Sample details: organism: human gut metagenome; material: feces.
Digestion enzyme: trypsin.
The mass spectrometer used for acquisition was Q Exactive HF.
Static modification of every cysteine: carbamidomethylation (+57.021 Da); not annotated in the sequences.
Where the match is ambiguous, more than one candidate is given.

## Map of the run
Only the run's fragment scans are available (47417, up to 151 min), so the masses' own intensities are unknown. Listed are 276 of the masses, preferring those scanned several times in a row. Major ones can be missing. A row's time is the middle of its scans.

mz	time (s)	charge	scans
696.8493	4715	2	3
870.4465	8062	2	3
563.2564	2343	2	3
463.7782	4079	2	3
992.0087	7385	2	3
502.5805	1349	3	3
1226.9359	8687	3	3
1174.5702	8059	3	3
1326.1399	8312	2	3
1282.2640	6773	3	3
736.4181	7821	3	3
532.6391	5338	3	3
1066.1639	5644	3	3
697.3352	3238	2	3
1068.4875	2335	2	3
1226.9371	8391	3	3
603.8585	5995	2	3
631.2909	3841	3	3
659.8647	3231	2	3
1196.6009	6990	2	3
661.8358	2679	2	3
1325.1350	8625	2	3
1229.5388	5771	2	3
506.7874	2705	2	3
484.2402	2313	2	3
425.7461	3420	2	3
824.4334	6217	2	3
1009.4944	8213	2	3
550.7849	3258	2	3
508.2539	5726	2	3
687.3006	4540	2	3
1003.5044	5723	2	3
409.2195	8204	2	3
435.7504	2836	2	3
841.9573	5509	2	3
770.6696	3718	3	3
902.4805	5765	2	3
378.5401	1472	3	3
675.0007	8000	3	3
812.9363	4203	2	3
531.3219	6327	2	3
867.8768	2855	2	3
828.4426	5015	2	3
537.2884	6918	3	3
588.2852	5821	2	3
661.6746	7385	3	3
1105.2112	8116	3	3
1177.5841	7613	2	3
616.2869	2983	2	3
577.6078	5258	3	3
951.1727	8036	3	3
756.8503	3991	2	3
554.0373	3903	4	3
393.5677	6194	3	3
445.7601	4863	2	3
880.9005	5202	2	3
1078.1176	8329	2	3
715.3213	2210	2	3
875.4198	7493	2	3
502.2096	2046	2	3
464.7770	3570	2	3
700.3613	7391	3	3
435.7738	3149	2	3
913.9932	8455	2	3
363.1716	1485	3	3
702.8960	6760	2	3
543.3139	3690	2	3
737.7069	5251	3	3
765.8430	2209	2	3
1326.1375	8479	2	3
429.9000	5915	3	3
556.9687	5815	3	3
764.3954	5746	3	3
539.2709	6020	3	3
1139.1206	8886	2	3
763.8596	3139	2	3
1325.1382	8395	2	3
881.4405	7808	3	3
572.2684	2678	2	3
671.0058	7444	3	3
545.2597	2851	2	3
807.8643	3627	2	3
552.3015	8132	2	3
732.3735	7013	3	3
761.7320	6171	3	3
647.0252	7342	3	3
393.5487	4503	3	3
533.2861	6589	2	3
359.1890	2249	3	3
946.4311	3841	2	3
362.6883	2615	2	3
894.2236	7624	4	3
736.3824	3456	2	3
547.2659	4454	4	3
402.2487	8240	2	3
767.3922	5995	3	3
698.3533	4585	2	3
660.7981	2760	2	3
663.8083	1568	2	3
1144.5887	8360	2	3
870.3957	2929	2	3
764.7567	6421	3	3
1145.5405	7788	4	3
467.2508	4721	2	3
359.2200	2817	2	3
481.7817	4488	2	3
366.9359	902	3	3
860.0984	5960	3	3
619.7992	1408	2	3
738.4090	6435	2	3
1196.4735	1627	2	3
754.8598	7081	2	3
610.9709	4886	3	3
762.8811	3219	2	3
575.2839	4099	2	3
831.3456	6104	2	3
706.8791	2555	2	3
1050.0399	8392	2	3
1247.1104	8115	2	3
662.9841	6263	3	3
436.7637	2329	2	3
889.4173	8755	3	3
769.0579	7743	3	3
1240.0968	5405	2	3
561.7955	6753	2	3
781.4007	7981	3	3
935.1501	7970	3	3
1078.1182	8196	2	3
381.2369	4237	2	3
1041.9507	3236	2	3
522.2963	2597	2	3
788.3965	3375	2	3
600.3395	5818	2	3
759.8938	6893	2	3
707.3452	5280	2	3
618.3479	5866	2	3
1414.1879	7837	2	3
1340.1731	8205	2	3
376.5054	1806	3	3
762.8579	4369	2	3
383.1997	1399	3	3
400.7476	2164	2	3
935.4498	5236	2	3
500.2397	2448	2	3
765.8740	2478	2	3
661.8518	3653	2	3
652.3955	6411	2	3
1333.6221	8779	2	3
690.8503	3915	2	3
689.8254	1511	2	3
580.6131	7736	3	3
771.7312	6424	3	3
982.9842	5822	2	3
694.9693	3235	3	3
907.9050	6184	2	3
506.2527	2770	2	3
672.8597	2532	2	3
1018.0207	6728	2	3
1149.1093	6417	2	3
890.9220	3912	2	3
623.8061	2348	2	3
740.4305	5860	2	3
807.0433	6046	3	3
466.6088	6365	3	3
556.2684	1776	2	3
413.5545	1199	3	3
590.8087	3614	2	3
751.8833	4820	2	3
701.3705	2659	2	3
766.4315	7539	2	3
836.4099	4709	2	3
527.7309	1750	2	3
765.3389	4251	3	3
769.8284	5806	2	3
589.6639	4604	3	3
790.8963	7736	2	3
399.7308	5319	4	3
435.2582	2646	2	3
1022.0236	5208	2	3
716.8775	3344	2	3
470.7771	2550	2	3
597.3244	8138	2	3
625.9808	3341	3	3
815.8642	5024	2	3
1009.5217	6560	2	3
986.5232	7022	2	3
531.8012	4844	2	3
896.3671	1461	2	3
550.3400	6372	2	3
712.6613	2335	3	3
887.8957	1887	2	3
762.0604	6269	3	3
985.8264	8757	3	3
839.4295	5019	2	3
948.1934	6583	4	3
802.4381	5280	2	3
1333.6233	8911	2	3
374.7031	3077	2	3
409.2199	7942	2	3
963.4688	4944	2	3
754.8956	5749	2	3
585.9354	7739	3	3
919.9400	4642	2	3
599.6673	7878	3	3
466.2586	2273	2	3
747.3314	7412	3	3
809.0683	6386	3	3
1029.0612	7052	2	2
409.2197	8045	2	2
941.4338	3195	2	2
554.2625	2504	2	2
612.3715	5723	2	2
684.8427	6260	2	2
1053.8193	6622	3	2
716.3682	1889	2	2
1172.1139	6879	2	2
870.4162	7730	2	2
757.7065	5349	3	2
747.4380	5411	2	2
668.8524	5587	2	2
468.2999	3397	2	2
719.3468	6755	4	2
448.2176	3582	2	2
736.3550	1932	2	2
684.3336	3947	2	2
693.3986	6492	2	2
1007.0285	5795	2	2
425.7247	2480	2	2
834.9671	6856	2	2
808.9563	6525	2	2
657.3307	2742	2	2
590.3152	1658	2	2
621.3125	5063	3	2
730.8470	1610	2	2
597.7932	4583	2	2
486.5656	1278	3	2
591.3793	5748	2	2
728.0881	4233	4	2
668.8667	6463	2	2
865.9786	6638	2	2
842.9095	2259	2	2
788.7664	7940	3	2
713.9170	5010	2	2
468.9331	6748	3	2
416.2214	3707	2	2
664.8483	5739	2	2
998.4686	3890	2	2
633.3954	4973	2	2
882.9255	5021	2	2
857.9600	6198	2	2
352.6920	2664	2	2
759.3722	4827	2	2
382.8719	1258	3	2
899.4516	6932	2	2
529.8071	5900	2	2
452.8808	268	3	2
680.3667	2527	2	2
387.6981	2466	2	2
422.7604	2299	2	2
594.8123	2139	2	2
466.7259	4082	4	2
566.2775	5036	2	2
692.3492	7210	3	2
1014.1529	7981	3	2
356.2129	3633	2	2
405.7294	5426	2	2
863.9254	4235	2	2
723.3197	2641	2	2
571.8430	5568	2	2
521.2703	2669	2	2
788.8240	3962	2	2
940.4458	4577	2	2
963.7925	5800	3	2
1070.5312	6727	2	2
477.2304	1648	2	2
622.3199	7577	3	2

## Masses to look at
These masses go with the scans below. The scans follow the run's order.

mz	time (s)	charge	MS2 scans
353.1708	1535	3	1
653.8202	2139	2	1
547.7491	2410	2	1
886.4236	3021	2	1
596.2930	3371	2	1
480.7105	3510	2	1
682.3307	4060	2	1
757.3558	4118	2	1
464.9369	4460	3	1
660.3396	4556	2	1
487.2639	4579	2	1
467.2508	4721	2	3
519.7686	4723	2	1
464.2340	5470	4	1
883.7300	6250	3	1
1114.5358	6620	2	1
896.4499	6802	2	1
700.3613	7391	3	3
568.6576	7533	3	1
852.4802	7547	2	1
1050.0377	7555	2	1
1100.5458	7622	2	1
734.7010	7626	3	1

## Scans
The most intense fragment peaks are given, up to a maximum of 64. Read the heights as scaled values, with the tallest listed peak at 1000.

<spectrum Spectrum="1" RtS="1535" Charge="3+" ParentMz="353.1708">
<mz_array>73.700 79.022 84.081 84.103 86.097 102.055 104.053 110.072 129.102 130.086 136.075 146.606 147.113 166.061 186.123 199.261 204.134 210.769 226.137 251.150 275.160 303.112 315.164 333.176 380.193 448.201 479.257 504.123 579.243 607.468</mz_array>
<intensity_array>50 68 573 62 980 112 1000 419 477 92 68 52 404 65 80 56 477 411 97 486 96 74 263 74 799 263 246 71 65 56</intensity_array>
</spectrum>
Peak labels:
mz,ion
147.113,y1
204.134,y2
333.176,y3
448.201,y4
579.243,y5
251.150,b2
380.193,b3
479.257,b4
129.102,y1-H2O
130.086,y1-NH3
186.123,y2-H2O
315.164,y3-H2O
84.081,imm K-NH3
86.097,imm L/I
102.055,imm E
104.053,imm M
110.072,imm H
Peptide: LHEVMDEGK, probability 99%

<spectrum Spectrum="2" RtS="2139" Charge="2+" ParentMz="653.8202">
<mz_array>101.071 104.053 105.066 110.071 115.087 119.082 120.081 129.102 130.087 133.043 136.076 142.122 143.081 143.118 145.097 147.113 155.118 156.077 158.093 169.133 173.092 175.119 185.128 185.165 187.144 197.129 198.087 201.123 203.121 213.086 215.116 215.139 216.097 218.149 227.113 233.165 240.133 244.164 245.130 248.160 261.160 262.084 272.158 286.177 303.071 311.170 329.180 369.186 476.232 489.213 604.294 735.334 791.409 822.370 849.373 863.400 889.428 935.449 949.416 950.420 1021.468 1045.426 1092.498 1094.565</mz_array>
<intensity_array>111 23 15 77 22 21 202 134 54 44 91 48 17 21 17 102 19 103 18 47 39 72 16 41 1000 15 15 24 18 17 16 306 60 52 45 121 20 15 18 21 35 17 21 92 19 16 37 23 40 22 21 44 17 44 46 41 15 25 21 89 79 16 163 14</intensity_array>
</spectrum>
Peak labels:
mz,ion
147.113,y1
218.149,y2
476.232,y4
604.294,y5
735.334,y6
849.373,y7
950.420,y8
1021.468,y9
1092.498,y10
215.139,b2
286.177,b3
129.102,y1-H2O
130.087,y1-NH3
201.123,y2-NH3
329.180,y3-H2O
197.129,b2-H2O
187.144,a2
115.087,int AA-CO
143.081,int AA
145.097,int AT-CO
173.092,int AT
185.128,int IA
198.087,int TN-H2O
216.097,int TN
101.071,imm Q
104.053,imm M
Peptide: TIAATNMQEEAK, probability 99%

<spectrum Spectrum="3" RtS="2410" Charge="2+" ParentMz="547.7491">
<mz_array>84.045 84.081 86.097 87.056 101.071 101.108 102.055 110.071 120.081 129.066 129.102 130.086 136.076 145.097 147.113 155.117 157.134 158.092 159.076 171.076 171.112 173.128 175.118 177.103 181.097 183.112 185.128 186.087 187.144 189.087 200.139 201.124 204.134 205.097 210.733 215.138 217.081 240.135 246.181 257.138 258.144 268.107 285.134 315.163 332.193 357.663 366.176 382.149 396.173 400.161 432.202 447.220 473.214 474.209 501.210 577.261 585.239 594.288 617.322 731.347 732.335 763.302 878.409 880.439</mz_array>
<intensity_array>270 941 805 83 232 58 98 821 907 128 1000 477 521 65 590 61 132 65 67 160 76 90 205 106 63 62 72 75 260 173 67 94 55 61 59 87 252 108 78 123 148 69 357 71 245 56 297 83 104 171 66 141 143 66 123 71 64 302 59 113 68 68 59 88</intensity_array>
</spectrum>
Peak labels:
mz,ion
147.113,y1
332.193,y3
447.220,y4
594.288,y5
731.347,y6
366.176,y6^2
878.409,y7
217.081,b2
501.210,b4
763.302,b6
129.102,y1-H2O
130.086,y1-NH3
258.144,y2-NH3
315.163,y3-NH3
577.261,y5-NH3
357.663,y6-NH3^2
189.087,a2
473.214,a4
400.161,int DFH
432.202,int FHF
84.045,imm Q-NH3
84.081,imm K-NH3
101.071,imm Q
101.108,imm K
110.071,imm H
120.081,imm F
Peptide: TDFHFDGQK, probability 99%

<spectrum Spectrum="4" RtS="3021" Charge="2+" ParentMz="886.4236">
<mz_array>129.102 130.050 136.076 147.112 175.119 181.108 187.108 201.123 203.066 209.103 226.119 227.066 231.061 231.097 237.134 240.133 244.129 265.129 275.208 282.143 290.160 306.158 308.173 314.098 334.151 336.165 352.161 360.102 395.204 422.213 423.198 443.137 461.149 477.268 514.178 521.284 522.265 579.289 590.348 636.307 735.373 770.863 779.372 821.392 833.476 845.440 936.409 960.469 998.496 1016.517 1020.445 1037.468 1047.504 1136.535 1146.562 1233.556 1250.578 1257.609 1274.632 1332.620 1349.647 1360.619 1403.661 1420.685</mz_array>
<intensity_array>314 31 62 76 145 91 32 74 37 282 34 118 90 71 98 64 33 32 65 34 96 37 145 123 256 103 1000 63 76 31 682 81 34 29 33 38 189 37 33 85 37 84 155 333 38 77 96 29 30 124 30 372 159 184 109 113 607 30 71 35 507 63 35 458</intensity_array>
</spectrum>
Peak labels:
mz,ion
175.119,y1
306.158,y2
579.289,y5
821.392,y7
936.409,y8
1037.468,y9
1136.535,y10
1250.578,y11
1349.647,y12
1420.685,y13
779.372,y14^2
352.161,b3
423.198,b4
522.265,b5
636.307,b6
735.373,b7
1020.445,y9-NH3
1233.556,y11-NH3
1332.620,y12-NH3
1403.661,y13-NH3
770.863,y14-NH3^2
334.151,b3-H2O
187.108,a2
395.204,a4
181.108,int HA-CO
201.123,int VT
209.103,int HA
237.134,int VH
308.173,int VHA
422.213,int HAVN
Peptide: DVHAVNVTDNQSSVMR, probability 99%

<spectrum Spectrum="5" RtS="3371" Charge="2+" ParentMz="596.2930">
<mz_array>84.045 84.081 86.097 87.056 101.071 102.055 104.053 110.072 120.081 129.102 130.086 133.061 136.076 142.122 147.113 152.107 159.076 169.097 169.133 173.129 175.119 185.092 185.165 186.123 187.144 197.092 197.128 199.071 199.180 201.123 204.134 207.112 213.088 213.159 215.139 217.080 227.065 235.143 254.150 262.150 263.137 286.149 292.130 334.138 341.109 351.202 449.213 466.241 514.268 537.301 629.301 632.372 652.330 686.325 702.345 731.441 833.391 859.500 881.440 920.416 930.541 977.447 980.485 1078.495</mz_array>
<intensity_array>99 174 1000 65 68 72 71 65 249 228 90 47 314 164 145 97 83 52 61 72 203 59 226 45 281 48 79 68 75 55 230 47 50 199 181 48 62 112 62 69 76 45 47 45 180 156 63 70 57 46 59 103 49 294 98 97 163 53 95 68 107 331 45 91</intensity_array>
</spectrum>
Peak labels:
mz,ion
175.119,y1
466.241,y3
629.301,y4
686.325,y5
833.391,y6
920.416,y7
977.447,y8
1078.495,y9
215.139,b2
286.149,y2-NH3
449.213,y3-NH3
197.128,b2-H2O
254.150,b3-H2O
187.144,a2
159.076,int TG
292.130,int YQ
84.045,imm Q-NH3
86.097,imm L/I
101.071,imm Q
120.081,imm F
136.076,imm Y
Peptide: LTGSFGYYQR, probability 99%

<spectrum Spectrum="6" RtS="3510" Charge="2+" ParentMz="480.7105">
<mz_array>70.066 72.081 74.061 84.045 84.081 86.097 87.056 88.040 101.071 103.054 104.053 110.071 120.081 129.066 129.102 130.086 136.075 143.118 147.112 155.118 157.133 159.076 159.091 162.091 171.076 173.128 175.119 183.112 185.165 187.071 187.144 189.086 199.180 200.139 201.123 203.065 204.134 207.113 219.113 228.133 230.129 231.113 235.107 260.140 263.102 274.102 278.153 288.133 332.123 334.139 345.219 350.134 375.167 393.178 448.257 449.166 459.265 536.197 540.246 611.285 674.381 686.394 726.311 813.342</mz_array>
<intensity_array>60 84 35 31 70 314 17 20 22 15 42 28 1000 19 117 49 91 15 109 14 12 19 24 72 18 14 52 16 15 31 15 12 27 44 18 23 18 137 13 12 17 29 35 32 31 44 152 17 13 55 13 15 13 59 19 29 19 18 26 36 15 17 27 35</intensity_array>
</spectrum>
Peak labels:
mz,ion
147.112,y1
278.153,y2
393.178,y3
540.246,y4
611.285,y5
726.311,y6
813.342,y7
235.107,b2
350.134,b3
129.102,y1-H2O
130.086,y1-NH3
260.140,y2-H2O
375.167,y3-H2O
332.123,b3-H2O
207.113,a2
159.076,int DA-CO
187.071,int DA
203.065,int SD
219.113,int AF
263.102,int FD
274.102,int SDA
334.139,int DAF
449.166,int DAFD
84.081,imm K-NH3
88.040,imm D
104.053,imm M
120.081,imm F
Peptide: FSDAFDMK, probability 99%

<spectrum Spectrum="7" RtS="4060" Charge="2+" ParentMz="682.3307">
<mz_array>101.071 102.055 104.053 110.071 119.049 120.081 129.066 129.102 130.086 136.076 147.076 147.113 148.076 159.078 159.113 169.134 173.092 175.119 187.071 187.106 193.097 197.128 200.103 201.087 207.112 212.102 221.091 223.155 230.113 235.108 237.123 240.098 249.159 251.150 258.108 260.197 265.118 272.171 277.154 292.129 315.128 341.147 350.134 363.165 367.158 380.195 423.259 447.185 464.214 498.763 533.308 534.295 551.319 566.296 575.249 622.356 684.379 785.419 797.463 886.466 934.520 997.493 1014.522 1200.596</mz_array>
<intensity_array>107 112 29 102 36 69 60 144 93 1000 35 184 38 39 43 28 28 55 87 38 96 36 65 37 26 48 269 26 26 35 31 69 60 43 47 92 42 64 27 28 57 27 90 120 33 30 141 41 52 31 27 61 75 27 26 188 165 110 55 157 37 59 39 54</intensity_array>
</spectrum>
Peak labels:
mz,ion
147.113,y1
260.197,y2
423.259,y3
551.319,y4
622.356,y5
785.419,y6
886.466,y7
1014.522,y8
1200.596,y10
221.091,b2
350.134,b3
129.102,y1-H2O
130.086,y1-NH3
533.308,y4-H2O
534.295,y4-NH3
997.493,y8-NH3
498.763,y8-H2O^2
193.097,a2
159.078,int GE-CO
187.071,int GE
200.103,int AQ
207.112,int YA-CO
212.102,int QT-H2O
230.113,int QT
235.108,int YA
237.123,int TY-CO
240.098,int EQ-H2O
249.159,int YL-CO
258.108,int EQ
265.118,int TY
277.154,int YL
292.129,int QY
315.128,int GEQ
363.165,int YAQ
464.214,int QTYA
101.071,imm Q
102.055,imm E
136.076,imm Y
Peptide: YGEQTYAQYLK, probability 99%

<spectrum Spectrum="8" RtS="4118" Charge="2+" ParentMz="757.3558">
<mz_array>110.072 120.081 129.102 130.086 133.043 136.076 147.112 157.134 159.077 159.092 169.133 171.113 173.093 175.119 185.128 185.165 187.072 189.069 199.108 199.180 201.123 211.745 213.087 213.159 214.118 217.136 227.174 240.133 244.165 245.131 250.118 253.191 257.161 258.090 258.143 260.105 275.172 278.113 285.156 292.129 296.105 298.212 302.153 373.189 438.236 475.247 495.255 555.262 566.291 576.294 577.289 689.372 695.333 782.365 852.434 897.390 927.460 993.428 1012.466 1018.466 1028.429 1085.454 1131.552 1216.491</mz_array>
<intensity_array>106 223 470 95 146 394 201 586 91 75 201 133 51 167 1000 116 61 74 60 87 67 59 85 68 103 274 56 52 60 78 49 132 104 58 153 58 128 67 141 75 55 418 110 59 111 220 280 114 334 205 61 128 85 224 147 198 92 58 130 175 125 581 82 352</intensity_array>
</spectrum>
Peak labels:
mz,ion
147.112,y1
275.172,y2
438.236,y3
495.255,y4
566.291,y5
695.333,y6
782.365,y7
897.390,y8
1028.429,y9
1085.454,y10
1216.491,y11
185.128,b2
298.212,b3
129.102,y1-H2O
130.086,y1-NH3
257.161,y2-H2O
258.143,y2-NH3
157.134,a2
189.069,int MG
199.180,int LI-CO
217.136,int IM-CO
227.174,int LI
245.131,int IM
292.129,int YQ
302.153,int IMG
136.076,imm Y
Peptide: ALIMGMDSEAGYQK, probability 99%

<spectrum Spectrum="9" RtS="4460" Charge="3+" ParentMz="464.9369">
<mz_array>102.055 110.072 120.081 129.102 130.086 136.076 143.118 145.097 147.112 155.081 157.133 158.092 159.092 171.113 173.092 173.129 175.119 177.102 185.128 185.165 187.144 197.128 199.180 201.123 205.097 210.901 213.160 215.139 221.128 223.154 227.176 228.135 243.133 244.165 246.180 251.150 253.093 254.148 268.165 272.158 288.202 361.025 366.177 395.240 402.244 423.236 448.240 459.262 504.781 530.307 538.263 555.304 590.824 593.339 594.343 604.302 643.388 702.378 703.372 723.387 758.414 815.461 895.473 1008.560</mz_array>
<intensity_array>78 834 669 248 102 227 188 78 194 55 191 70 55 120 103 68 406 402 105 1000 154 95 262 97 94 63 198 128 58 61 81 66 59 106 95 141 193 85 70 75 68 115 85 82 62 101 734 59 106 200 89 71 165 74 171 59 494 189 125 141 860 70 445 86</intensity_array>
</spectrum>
Peak labels:
mz,ion
175.119,y1
288.202,y2
402.244,y3
530.307,y4
643.388,y5
758.414,y6
895.473,y7
448.240,y7^2
1008.560,y8
504.781,y8^2
555.304,y9^2
590.824,y10^2
213.160,b2
158.092,y1-NH3
185.165,a2
459.262,precursor-NH3^3
143.118,int VA-CO
145.097,int AT-CO
155.081,int AT-H2O
171.113,int VA
173.092,int AT
187.144,int TL-CO
197.128,int TL-H2O
215.139,int TL
223.154,int LH-CO
228.135,int NL
251.150,int LH
253.093,int HD
254.148,int VAT-H2O
272.158,int VAT
366.177,int LHD
423.236,int ATLH
110.072,imm H
Peptide: LVATLHDIQNLR, probability 50%; LVATLHDIQNIR, probability 50%
The sequence fits with Ile and with Leu.

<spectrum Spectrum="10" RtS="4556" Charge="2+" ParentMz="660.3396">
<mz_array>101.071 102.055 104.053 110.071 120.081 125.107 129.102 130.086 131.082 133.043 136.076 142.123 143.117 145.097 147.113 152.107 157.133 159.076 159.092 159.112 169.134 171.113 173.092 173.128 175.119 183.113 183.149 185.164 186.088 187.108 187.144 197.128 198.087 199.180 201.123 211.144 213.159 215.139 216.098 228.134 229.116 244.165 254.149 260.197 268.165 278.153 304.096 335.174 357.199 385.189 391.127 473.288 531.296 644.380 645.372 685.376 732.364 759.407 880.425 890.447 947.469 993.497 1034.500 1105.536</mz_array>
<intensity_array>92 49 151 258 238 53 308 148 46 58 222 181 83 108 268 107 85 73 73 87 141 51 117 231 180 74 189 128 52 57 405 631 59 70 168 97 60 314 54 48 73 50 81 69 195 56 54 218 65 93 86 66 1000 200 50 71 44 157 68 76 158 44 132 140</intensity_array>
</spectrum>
Peak labels:
mz,ion
147.113,y1
278.153,y2
335.174,y3
531.296,y5
644.380,y6
759.407,y7
890.447,y8
947.469,y9
1034.500,y10
1105.536,y11
215.139,b2
129.102,y1-H2O
130.086,y1-NH3
197.128,b2-H2O
268.165,b3-H2O
187.144,a2
131.082,int AS-CO
145.097,int TA-CO
159.076,int AS
173.092,int TA
183.149,int IP-CO
198.087,int ASG-H2O
201.123,int DI-CO
211.144,int IP
216.098,int ASG
229.116,int DI
254.149,int PVG
304.096,int GMD
385.189,int PVGM
391.127,int SGMD
104.053,imm M
Peptide: LTASGMDIPVGMK, probability 99%

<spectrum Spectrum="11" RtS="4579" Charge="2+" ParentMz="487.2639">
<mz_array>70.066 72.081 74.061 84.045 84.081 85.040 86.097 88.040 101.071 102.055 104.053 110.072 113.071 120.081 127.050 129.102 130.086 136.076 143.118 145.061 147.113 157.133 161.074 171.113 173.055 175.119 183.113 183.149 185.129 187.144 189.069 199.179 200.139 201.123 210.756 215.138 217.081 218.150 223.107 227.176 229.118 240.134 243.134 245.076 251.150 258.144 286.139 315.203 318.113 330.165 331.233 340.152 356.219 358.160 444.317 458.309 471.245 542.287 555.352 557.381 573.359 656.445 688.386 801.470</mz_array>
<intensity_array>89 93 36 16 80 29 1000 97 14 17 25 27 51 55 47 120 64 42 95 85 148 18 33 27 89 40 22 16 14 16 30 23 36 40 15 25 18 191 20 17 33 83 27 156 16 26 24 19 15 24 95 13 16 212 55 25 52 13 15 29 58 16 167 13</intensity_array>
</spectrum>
Peak labels:
mz,ion
147.113,y1
218.150,y2
331.233,y3
444.317,y4
573.359,y5
688.386,y6
801.470,y7
173.055,b2
286.139,b3
129.102,y1-H2O
130.086,y1-NH3
200.139,y2-H2O
201.123,y2-NH3
555.352,y5-H2O
88.040,a1
145.061,a2
258.144,a3
143.118,int GL-CO
157.133,int LA-CO
171.113,int GL
185.129,int LA
199.179,int LL-CO
215.138,int EL-CO
217.081,int DE-CO
227.176,int LL
229.118,int LD
243.134,int EL
245.076,int DE
340.152,int LDE-H2O
356.219,int ELL
358.160,int LDE
471.245,int LDEL
84.045,imm E-H2O
84.081,imm K-NH3
86.097,imm L/I
102.055,imm E
Peptide: DGLDELLAK, probability 98%

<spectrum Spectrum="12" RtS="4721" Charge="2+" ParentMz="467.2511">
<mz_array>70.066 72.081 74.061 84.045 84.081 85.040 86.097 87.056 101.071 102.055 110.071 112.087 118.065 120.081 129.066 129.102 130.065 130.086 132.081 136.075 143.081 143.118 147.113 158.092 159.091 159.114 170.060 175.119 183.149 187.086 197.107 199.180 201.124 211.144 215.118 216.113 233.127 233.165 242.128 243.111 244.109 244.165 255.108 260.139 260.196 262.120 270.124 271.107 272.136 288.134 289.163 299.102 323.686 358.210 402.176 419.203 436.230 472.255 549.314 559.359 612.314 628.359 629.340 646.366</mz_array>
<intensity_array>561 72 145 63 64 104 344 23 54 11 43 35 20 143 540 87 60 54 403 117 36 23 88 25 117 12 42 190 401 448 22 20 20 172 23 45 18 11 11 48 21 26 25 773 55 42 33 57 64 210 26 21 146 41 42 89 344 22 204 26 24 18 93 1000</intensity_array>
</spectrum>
Peak labels:
mz,ion
175.119,y1
289.163,y2
436.230,y3
549.314,y4
646.366,y5
323.686,y5^2
288.134,b2
158.092,y1-NH3
272.136,y2-NH3
419.203,y3-NH3
629.340,y5-NH3
270.124,b2-H2O
74.061,a1
260.139,a2
183.149,int PI-CO
211.144,int PI
262.120,int FN
358.210,int PIF
472.255,int PIFN
70.066,imm P
86.097,imm L/I
87.056,imm N
112.087,imm R-NH3
120.081,imm F
159.091,imm W
Peptide: TWPIFNR, probability 98%

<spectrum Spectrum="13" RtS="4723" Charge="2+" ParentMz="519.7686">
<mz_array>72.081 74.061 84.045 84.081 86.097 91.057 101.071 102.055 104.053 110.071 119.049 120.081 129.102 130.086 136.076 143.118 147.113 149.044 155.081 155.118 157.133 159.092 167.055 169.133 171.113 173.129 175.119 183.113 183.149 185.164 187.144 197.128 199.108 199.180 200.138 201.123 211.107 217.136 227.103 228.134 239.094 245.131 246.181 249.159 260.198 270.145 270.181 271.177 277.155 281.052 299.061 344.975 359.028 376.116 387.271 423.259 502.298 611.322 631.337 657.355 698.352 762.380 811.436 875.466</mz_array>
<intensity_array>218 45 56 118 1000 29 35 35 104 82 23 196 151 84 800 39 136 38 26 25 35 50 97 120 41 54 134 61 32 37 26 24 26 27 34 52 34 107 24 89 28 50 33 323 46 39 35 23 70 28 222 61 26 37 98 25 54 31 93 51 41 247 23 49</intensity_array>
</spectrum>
Peak labels:
mz,ion
175.119,y1
387.271,y3
502.298,y4
631.337,y5
762.380,y6
875.466,y7
277.155,b2
271.177,y2-NH3
249.159,a2
217.136,int LM-CO
245.131,int LM
376.116,int MED
72.081,imm V
84.045,imm E-H2O
86.097,imm L/I
102.055,imm E
104.053,imm M
136.076,imm Y
Peptide: YLMEDVLR, probability 99%

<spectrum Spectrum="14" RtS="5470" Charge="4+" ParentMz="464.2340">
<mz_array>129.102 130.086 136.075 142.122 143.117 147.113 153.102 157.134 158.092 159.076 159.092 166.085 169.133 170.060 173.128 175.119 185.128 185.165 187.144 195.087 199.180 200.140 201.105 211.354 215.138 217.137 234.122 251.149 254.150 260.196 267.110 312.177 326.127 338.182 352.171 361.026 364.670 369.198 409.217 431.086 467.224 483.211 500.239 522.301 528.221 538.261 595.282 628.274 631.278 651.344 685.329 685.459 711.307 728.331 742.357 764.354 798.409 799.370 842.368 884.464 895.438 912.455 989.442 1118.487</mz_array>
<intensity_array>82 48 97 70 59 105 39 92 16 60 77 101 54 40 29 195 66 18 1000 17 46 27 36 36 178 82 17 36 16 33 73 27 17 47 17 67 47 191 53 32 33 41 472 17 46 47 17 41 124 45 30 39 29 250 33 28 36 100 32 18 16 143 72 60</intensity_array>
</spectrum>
Peak labels:
mz,ion
175.119,y1
312.177,y2
369.198,y3
500.239,y4
631.278,y5
728.331,y6
364.670,y6^2
842.368,y7
989.442,y8
1118.487,y9
628.274,y10^2
215.138,b2
158.092,y1-NH3
352.171,y3-NH3
483.211,y4-NH3
711.307,y6-NH3
187.144,a2
157.134,int IA-CO
159.076,int AS
185.128,int IA
195.087,int GH
251.149,int LH
267.110,int HE
326.127,int MGH
338.182,int SLH
409.217,int ASLH
467.224,int SLHE
528.221,int HEFN
Peptide: TIIASLHEFNPMMGHR, probability 99%

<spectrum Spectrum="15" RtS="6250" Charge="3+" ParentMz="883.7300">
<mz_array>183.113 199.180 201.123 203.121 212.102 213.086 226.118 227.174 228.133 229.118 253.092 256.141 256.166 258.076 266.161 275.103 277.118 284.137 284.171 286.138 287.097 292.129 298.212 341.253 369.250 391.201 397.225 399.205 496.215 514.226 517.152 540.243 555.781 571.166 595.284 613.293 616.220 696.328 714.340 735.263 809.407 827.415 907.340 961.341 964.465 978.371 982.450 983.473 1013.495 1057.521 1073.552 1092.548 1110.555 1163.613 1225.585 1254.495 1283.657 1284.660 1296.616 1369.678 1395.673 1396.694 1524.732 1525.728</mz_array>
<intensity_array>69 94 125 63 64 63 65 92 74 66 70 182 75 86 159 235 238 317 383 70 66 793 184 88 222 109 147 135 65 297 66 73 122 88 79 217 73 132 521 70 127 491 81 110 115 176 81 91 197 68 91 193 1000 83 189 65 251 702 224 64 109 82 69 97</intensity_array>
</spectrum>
Peak labels:
mz,ion
284.171,y2
514.226,y4
613.293,y5
714.340,y6
827.415,y7
1013.495,y8
1110.555,y9
555.781,y9^2
1225.585,y10
1296.616,y11
1395.673,y12
1524.732,y13
292.129,b2
391.201,b3
907.340,b8
978.371,b9
1254.495,b11
266.161,y2-H2O
496.215,y4-H2O
595.284,y5-H2O
696.328,y6-H2O
809.407,y7-H2O
1092.548,y9-H2O
275.103,b2-NH3
961.341,b9-NH3
183.113,int TV-H2O
201.123,int TV
213.086,int DP
228.133,int QV
229.118,int EV
253.092,int DH
277.118,int FE
284.137,int PW
286.138,int VAD
287.097,int DNG
397.225,int PWL
1525.728,y13 isotope
Peptide: YQVDDNGDAFEVADPWLTVDDHK, probability 99%

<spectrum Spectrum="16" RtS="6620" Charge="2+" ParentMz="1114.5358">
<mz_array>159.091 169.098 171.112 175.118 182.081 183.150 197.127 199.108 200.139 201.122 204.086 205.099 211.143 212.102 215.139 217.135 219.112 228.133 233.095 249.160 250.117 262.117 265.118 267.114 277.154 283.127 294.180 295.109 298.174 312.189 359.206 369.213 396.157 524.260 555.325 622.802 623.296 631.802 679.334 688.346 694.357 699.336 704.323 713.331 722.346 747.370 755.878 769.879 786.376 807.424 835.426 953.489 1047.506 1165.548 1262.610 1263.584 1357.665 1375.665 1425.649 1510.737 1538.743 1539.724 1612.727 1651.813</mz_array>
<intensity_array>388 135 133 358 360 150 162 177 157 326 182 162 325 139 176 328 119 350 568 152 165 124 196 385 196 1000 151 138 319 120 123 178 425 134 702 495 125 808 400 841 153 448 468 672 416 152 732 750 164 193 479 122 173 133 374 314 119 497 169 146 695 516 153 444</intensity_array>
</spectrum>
Peak labels:
mz,ion
182.081,y1
283.127,y2
211.143,b2
312.189,b3
835.426,b8
1047.506,b10
524.260,b10^2
1375.665,b13
688.346,b13^2
1538.743,b14
769.879,b14^2
1651.813,b15
265.118,y2-H2O
396.157,y3-H2O
294.180,b3-H2O
1357.665,b13-H2O
679.334,b13-H2O^2
183.150,a2
1510.737,a14
298.174,int PTV
369.213,int PTVA
704.323,int PDLTNY
Peptide: IPTVASEHPDLTNYLYMTY, probability 99%

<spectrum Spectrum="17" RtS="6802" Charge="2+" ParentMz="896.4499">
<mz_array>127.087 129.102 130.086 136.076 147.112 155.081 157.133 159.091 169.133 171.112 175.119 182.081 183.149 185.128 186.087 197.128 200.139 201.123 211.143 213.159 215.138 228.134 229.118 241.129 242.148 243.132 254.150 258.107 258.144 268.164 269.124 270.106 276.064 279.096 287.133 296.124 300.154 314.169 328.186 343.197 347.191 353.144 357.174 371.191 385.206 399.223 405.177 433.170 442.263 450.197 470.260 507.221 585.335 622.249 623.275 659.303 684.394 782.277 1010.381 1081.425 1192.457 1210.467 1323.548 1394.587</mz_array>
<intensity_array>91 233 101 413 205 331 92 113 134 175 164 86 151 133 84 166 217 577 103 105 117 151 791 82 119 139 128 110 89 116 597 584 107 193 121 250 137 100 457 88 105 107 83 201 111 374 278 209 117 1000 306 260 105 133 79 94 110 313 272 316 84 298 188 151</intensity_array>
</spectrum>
Peak labels:
mz,ion
182.081,y1
296.124,y2
353.144,y3
450.197,y4
254.150,b3
279.096,y2-NH3
433.170,y4-NH3
129.102,a2
268.164,int GPL
269.124,int PGN
136.076,imm Y
Peptide: VGPLGFLSTGDANLPGNY, probability 90%

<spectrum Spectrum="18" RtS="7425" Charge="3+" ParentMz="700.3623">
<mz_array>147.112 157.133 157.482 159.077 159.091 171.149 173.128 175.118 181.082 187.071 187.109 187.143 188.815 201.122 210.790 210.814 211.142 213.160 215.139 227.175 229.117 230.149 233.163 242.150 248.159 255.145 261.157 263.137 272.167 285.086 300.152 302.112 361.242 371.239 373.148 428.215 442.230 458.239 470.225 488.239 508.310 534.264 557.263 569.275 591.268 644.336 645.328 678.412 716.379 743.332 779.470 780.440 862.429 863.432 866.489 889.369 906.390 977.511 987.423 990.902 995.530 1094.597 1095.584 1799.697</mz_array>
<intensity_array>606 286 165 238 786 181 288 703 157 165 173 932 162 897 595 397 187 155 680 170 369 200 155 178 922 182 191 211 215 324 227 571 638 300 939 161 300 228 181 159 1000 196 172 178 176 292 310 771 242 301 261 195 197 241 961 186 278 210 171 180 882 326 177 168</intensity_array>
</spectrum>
Peak labels:
mz,ion
147.112,y1
248.159,y2
361.242,y3
508.310,y4
678.412,y6
779.470,y7
866.489,y8
995.530,y9
1094.597,y10
302.112,b2
373.148,b3
743.332,b7
906.390,b8
230.149,y2-H2O
977.511,y9-H2O
159.077,int TG
187.071,int DA
187.143,int LT-CO
201.122,int VE-CO
215.139,int LT
229.117,int VE
233.163,int LF-CO
242.150,int AIG
261.157,int LF
263.137,int YV
300.152,int DAI
159.091,imm W
Peptide: WDAIGAEYVVESTGLFLTK, probability 99%

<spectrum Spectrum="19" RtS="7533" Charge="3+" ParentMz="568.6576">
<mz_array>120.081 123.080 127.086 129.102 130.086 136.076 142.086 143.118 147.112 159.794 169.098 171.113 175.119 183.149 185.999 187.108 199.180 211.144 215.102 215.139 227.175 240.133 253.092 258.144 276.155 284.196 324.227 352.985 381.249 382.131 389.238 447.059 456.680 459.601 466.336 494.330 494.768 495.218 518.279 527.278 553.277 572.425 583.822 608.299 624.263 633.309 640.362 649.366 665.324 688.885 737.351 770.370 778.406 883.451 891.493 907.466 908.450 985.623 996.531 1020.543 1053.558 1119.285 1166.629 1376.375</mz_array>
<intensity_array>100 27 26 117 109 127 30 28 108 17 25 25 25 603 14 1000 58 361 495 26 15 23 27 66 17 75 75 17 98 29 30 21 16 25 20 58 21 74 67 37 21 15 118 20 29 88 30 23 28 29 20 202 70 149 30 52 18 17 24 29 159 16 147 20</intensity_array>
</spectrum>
Peak labels:
mz,ion
147.112,y1
276.155,y2
389.238,y3
518.279,y4
633.309,y5
770.370,y6
883.451,y7
996.531,y8
1053.558,y9
527.278,y9^2
1166.629,y10
583.822,y10^2
640.362,y11^2
688.885,y12^2
215.102,b2
129.102,y1-H2O
130.086,y1-NH3
258.144,y2-H2O
649.366,b12-H2O^2
187.108,a2
143.118,int LG-CO
171.113,int LG
183.149,int LP-CO
199.180,int IL-CO
211.144,int LP
227.175,int IL
253.092,int HD
284.196,int ILG
324.227,int LPI
381.249,int PILG
382.131,int HDE
494.330,int PILGI
495.218,int IHDE
Peptide: DVLPILGIIHDELEK, probability 99%

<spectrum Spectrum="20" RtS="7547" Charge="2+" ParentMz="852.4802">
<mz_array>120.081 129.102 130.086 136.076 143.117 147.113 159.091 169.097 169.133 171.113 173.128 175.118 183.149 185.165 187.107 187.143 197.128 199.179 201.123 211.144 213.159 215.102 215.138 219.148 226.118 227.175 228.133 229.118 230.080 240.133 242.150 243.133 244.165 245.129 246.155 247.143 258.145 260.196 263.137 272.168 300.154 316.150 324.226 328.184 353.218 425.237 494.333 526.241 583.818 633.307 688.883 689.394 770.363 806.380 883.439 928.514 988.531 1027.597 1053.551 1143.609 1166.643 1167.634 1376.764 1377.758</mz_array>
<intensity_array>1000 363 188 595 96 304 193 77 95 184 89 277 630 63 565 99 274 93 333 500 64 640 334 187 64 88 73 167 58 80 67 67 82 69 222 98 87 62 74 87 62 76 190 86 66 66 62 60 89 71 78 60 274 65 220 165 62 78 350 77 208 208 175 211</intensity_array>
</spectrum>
The same neutral mass as scan 19, in a different charge state and at about the same time. Shared peaks include scan 19's y1, y5, y6, y7, y9, y10, y10^2 and y12^2.
Peak labels:
mz,ion
147.113,y1
633.307,y5
770.363,y6
883.439,y7
1053.551,y9
1166.643,y10
583.818,y10^2
1376.764,y12
688.883,y12^2
215.102,b2
328.184,b3
425.237,b4
129.102,y1-H2O
130.086,y1-NH3
258.145,y2-H2O
187.107,a2
324.226,int LPI
494.333,int PILGI
1377.758,y12 isotope
Peptide: DVLPILGIIHDELEK, probability 99%

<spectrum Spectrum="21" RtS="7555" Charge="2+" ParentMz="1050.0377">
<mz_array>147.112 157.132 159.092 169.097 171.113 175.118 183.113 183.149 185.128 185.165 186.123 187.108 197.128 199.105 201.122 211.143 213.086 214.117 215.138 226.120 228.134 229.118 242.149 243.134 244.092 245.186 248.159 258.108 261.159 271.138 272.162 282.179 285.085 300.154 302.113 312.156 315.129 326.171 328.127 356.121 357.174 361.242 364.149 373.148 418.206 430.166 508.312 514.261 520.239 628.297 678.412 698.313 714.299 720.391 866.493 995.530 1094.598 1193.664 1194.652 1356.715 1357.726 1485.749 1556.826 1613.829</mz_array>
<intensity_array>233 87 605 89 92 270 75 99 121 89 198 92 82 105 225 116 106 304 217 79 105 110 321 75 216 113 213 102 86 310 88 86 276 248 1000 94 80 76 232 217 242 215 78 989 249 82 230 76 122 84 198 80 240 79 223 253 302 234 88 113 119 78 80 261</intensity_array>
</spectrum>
The same neutral mass as scan 18, at another charge, but 2 min later. Recurring here: that scan's y1, y2, y3, y4, y6, y8, y9 and y10.
Peak labels:
mz,ion
147.112,y1
248.159,y2
361.242,y3
508.312,y4
678.412,y6
866.493,y8
995.530,y9
1094.598,y10
1193.664,y11
1356.715,y12
1485.749,y13
1556.826,y14
1613.829,y15
302.113,b2
373.148,b3
157.132,int AI-CO
171.113,int IG
185.128,int AI
197.128,int LT-H2O
201.122,int VE-CO
215.138,int LT
229.118,int VE
242.149,int AIG
258.108,int GAE
261.159,int LF
300.154,int DAI
357.174,int DAIG
364.149,int AEY
159.092,imm W
1357.726,y12 isotope
Peptide: WDAIGAEYVVESTGLFLTK, probability 99%

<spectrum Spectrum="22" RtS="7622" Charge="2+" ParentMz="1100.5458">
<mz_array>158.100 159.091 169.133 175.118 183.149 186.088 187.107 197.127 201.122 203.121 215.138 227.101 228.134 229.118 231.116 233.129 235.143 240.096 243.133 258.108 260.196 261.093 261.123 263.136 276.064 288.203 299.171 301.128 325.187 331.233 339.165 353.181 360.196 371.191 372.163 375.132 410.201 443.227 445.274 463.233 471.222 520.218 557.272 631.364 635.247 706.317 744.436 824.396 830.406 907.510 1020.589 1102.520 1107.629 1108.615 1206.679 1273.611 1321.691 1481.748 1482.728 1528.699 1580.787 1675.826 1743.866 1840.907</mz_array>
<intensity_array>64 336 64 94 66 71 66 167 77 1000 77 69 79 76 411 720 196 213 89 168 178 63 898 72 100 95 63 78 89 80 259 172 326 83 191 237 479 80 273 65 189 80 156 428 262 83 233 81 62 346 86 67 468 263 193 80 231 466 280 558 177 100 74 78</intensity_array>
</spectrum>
Peak labels:
mz,ion
260.196,y2
331.233,y3
445.274,y4
631.364,y5
744.436,y6
907.510,y7
1020.589,y8
1107.629,y9
1206.679,y10
1321.691,y11
1481.748,y12
1580.787,y13
1743.866,y14
1840.907,y15
231.116,b2
203.121,a2
299.171,int NAL
372.163,int WNA
375.132,int VCD
463.233,int YLW
520.218,int PYVC
635.247,int PYVCD
159.091,imm W
Peptide: MVEPYVCDVSLYLWNALK, probability 99%

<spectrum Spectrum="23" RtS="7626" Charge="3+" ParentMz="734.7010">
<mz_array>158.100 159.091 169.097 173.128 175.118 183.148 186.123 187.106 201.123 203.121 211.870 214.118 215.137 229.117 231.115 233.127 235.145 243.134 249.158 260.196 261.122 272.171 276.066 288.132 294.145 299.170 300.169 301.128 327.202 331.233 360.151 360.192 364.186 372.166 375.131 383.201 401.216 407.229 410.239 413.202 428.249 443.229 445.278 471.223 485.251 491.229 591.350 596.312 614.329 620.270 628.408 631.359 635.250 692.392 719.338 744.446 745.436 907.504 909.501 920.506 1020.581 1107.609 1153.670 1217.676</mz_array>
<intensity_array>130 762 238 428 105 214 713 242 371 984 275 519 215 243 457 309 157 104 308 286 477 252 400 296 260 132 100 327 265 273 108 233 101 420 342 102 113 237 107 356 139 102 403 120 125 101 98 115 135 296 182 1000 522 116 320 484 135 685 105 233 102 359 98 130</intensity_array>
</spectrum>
Peak labels:
mz,ion
260.196,y2
331.233,y3
445.278,y4
631.359,y5
744.446,y6
907.504,y7
1020.581,y8
1107.609,y9
231.115,b2
620.270,b5
719.338,b6
428.249,y4-NH3
614.329,y5-NH3
203.121,a2
299.170,int NAL
360.192,int PYV
364.186,int SLY
372.166,int WNA
375.131,int VCD
485.251,int LWNA
635.250,int PYVCD
159.091,imm W
Peptide: MVEPYVCDVSLYLWNALK as its M+2 isotope, probability 99%

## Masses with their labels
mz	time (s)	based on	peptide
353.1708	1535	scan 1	LHEVMDEGK
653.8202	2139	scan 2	TIAATNMQEEAK
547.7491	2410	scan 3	TDFHFDGQK
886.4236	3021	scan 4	DVHAVNVTDNQSSVMR
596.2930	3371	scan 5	LTGSFGYYQR
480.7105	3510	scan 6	FSDAFDMK
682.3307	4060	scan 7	YGEQTYAQYLK
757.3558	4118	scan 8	ALIMGMDSEAGYQK
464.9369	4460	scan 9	LVATLHDIQNLR (I or L uncertain)
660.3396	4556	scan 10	LTASGMDIPVGMK
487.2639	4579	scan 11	DGLDELLAK
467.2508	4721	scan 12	TWPIFNR
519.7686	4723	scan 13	YLMEDVLR
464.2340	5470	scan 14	TIIASLHEFNPMMGHR
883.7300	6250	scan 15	YQVDDNGDAFEVADPWLTVDDHK
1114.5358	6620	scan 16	IPTVASEHPDLTNYLYMTY
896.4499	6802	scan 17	VGPLGFLSTGDANLPGNY
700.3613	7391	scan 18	WDAIGAEYVVESTGLFLTK
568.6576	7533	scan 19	DVLPILGIIHDELEK
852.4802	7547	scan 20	DVLPILGIIHDELEK
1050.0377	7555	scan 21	WDAIGAEYVVESTGLFLTK
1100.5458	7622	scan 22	MVEPYVCDVSLYLWNALK
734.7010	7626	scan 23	MVEPYVCDVSLYLWNALK as its M+2 isotope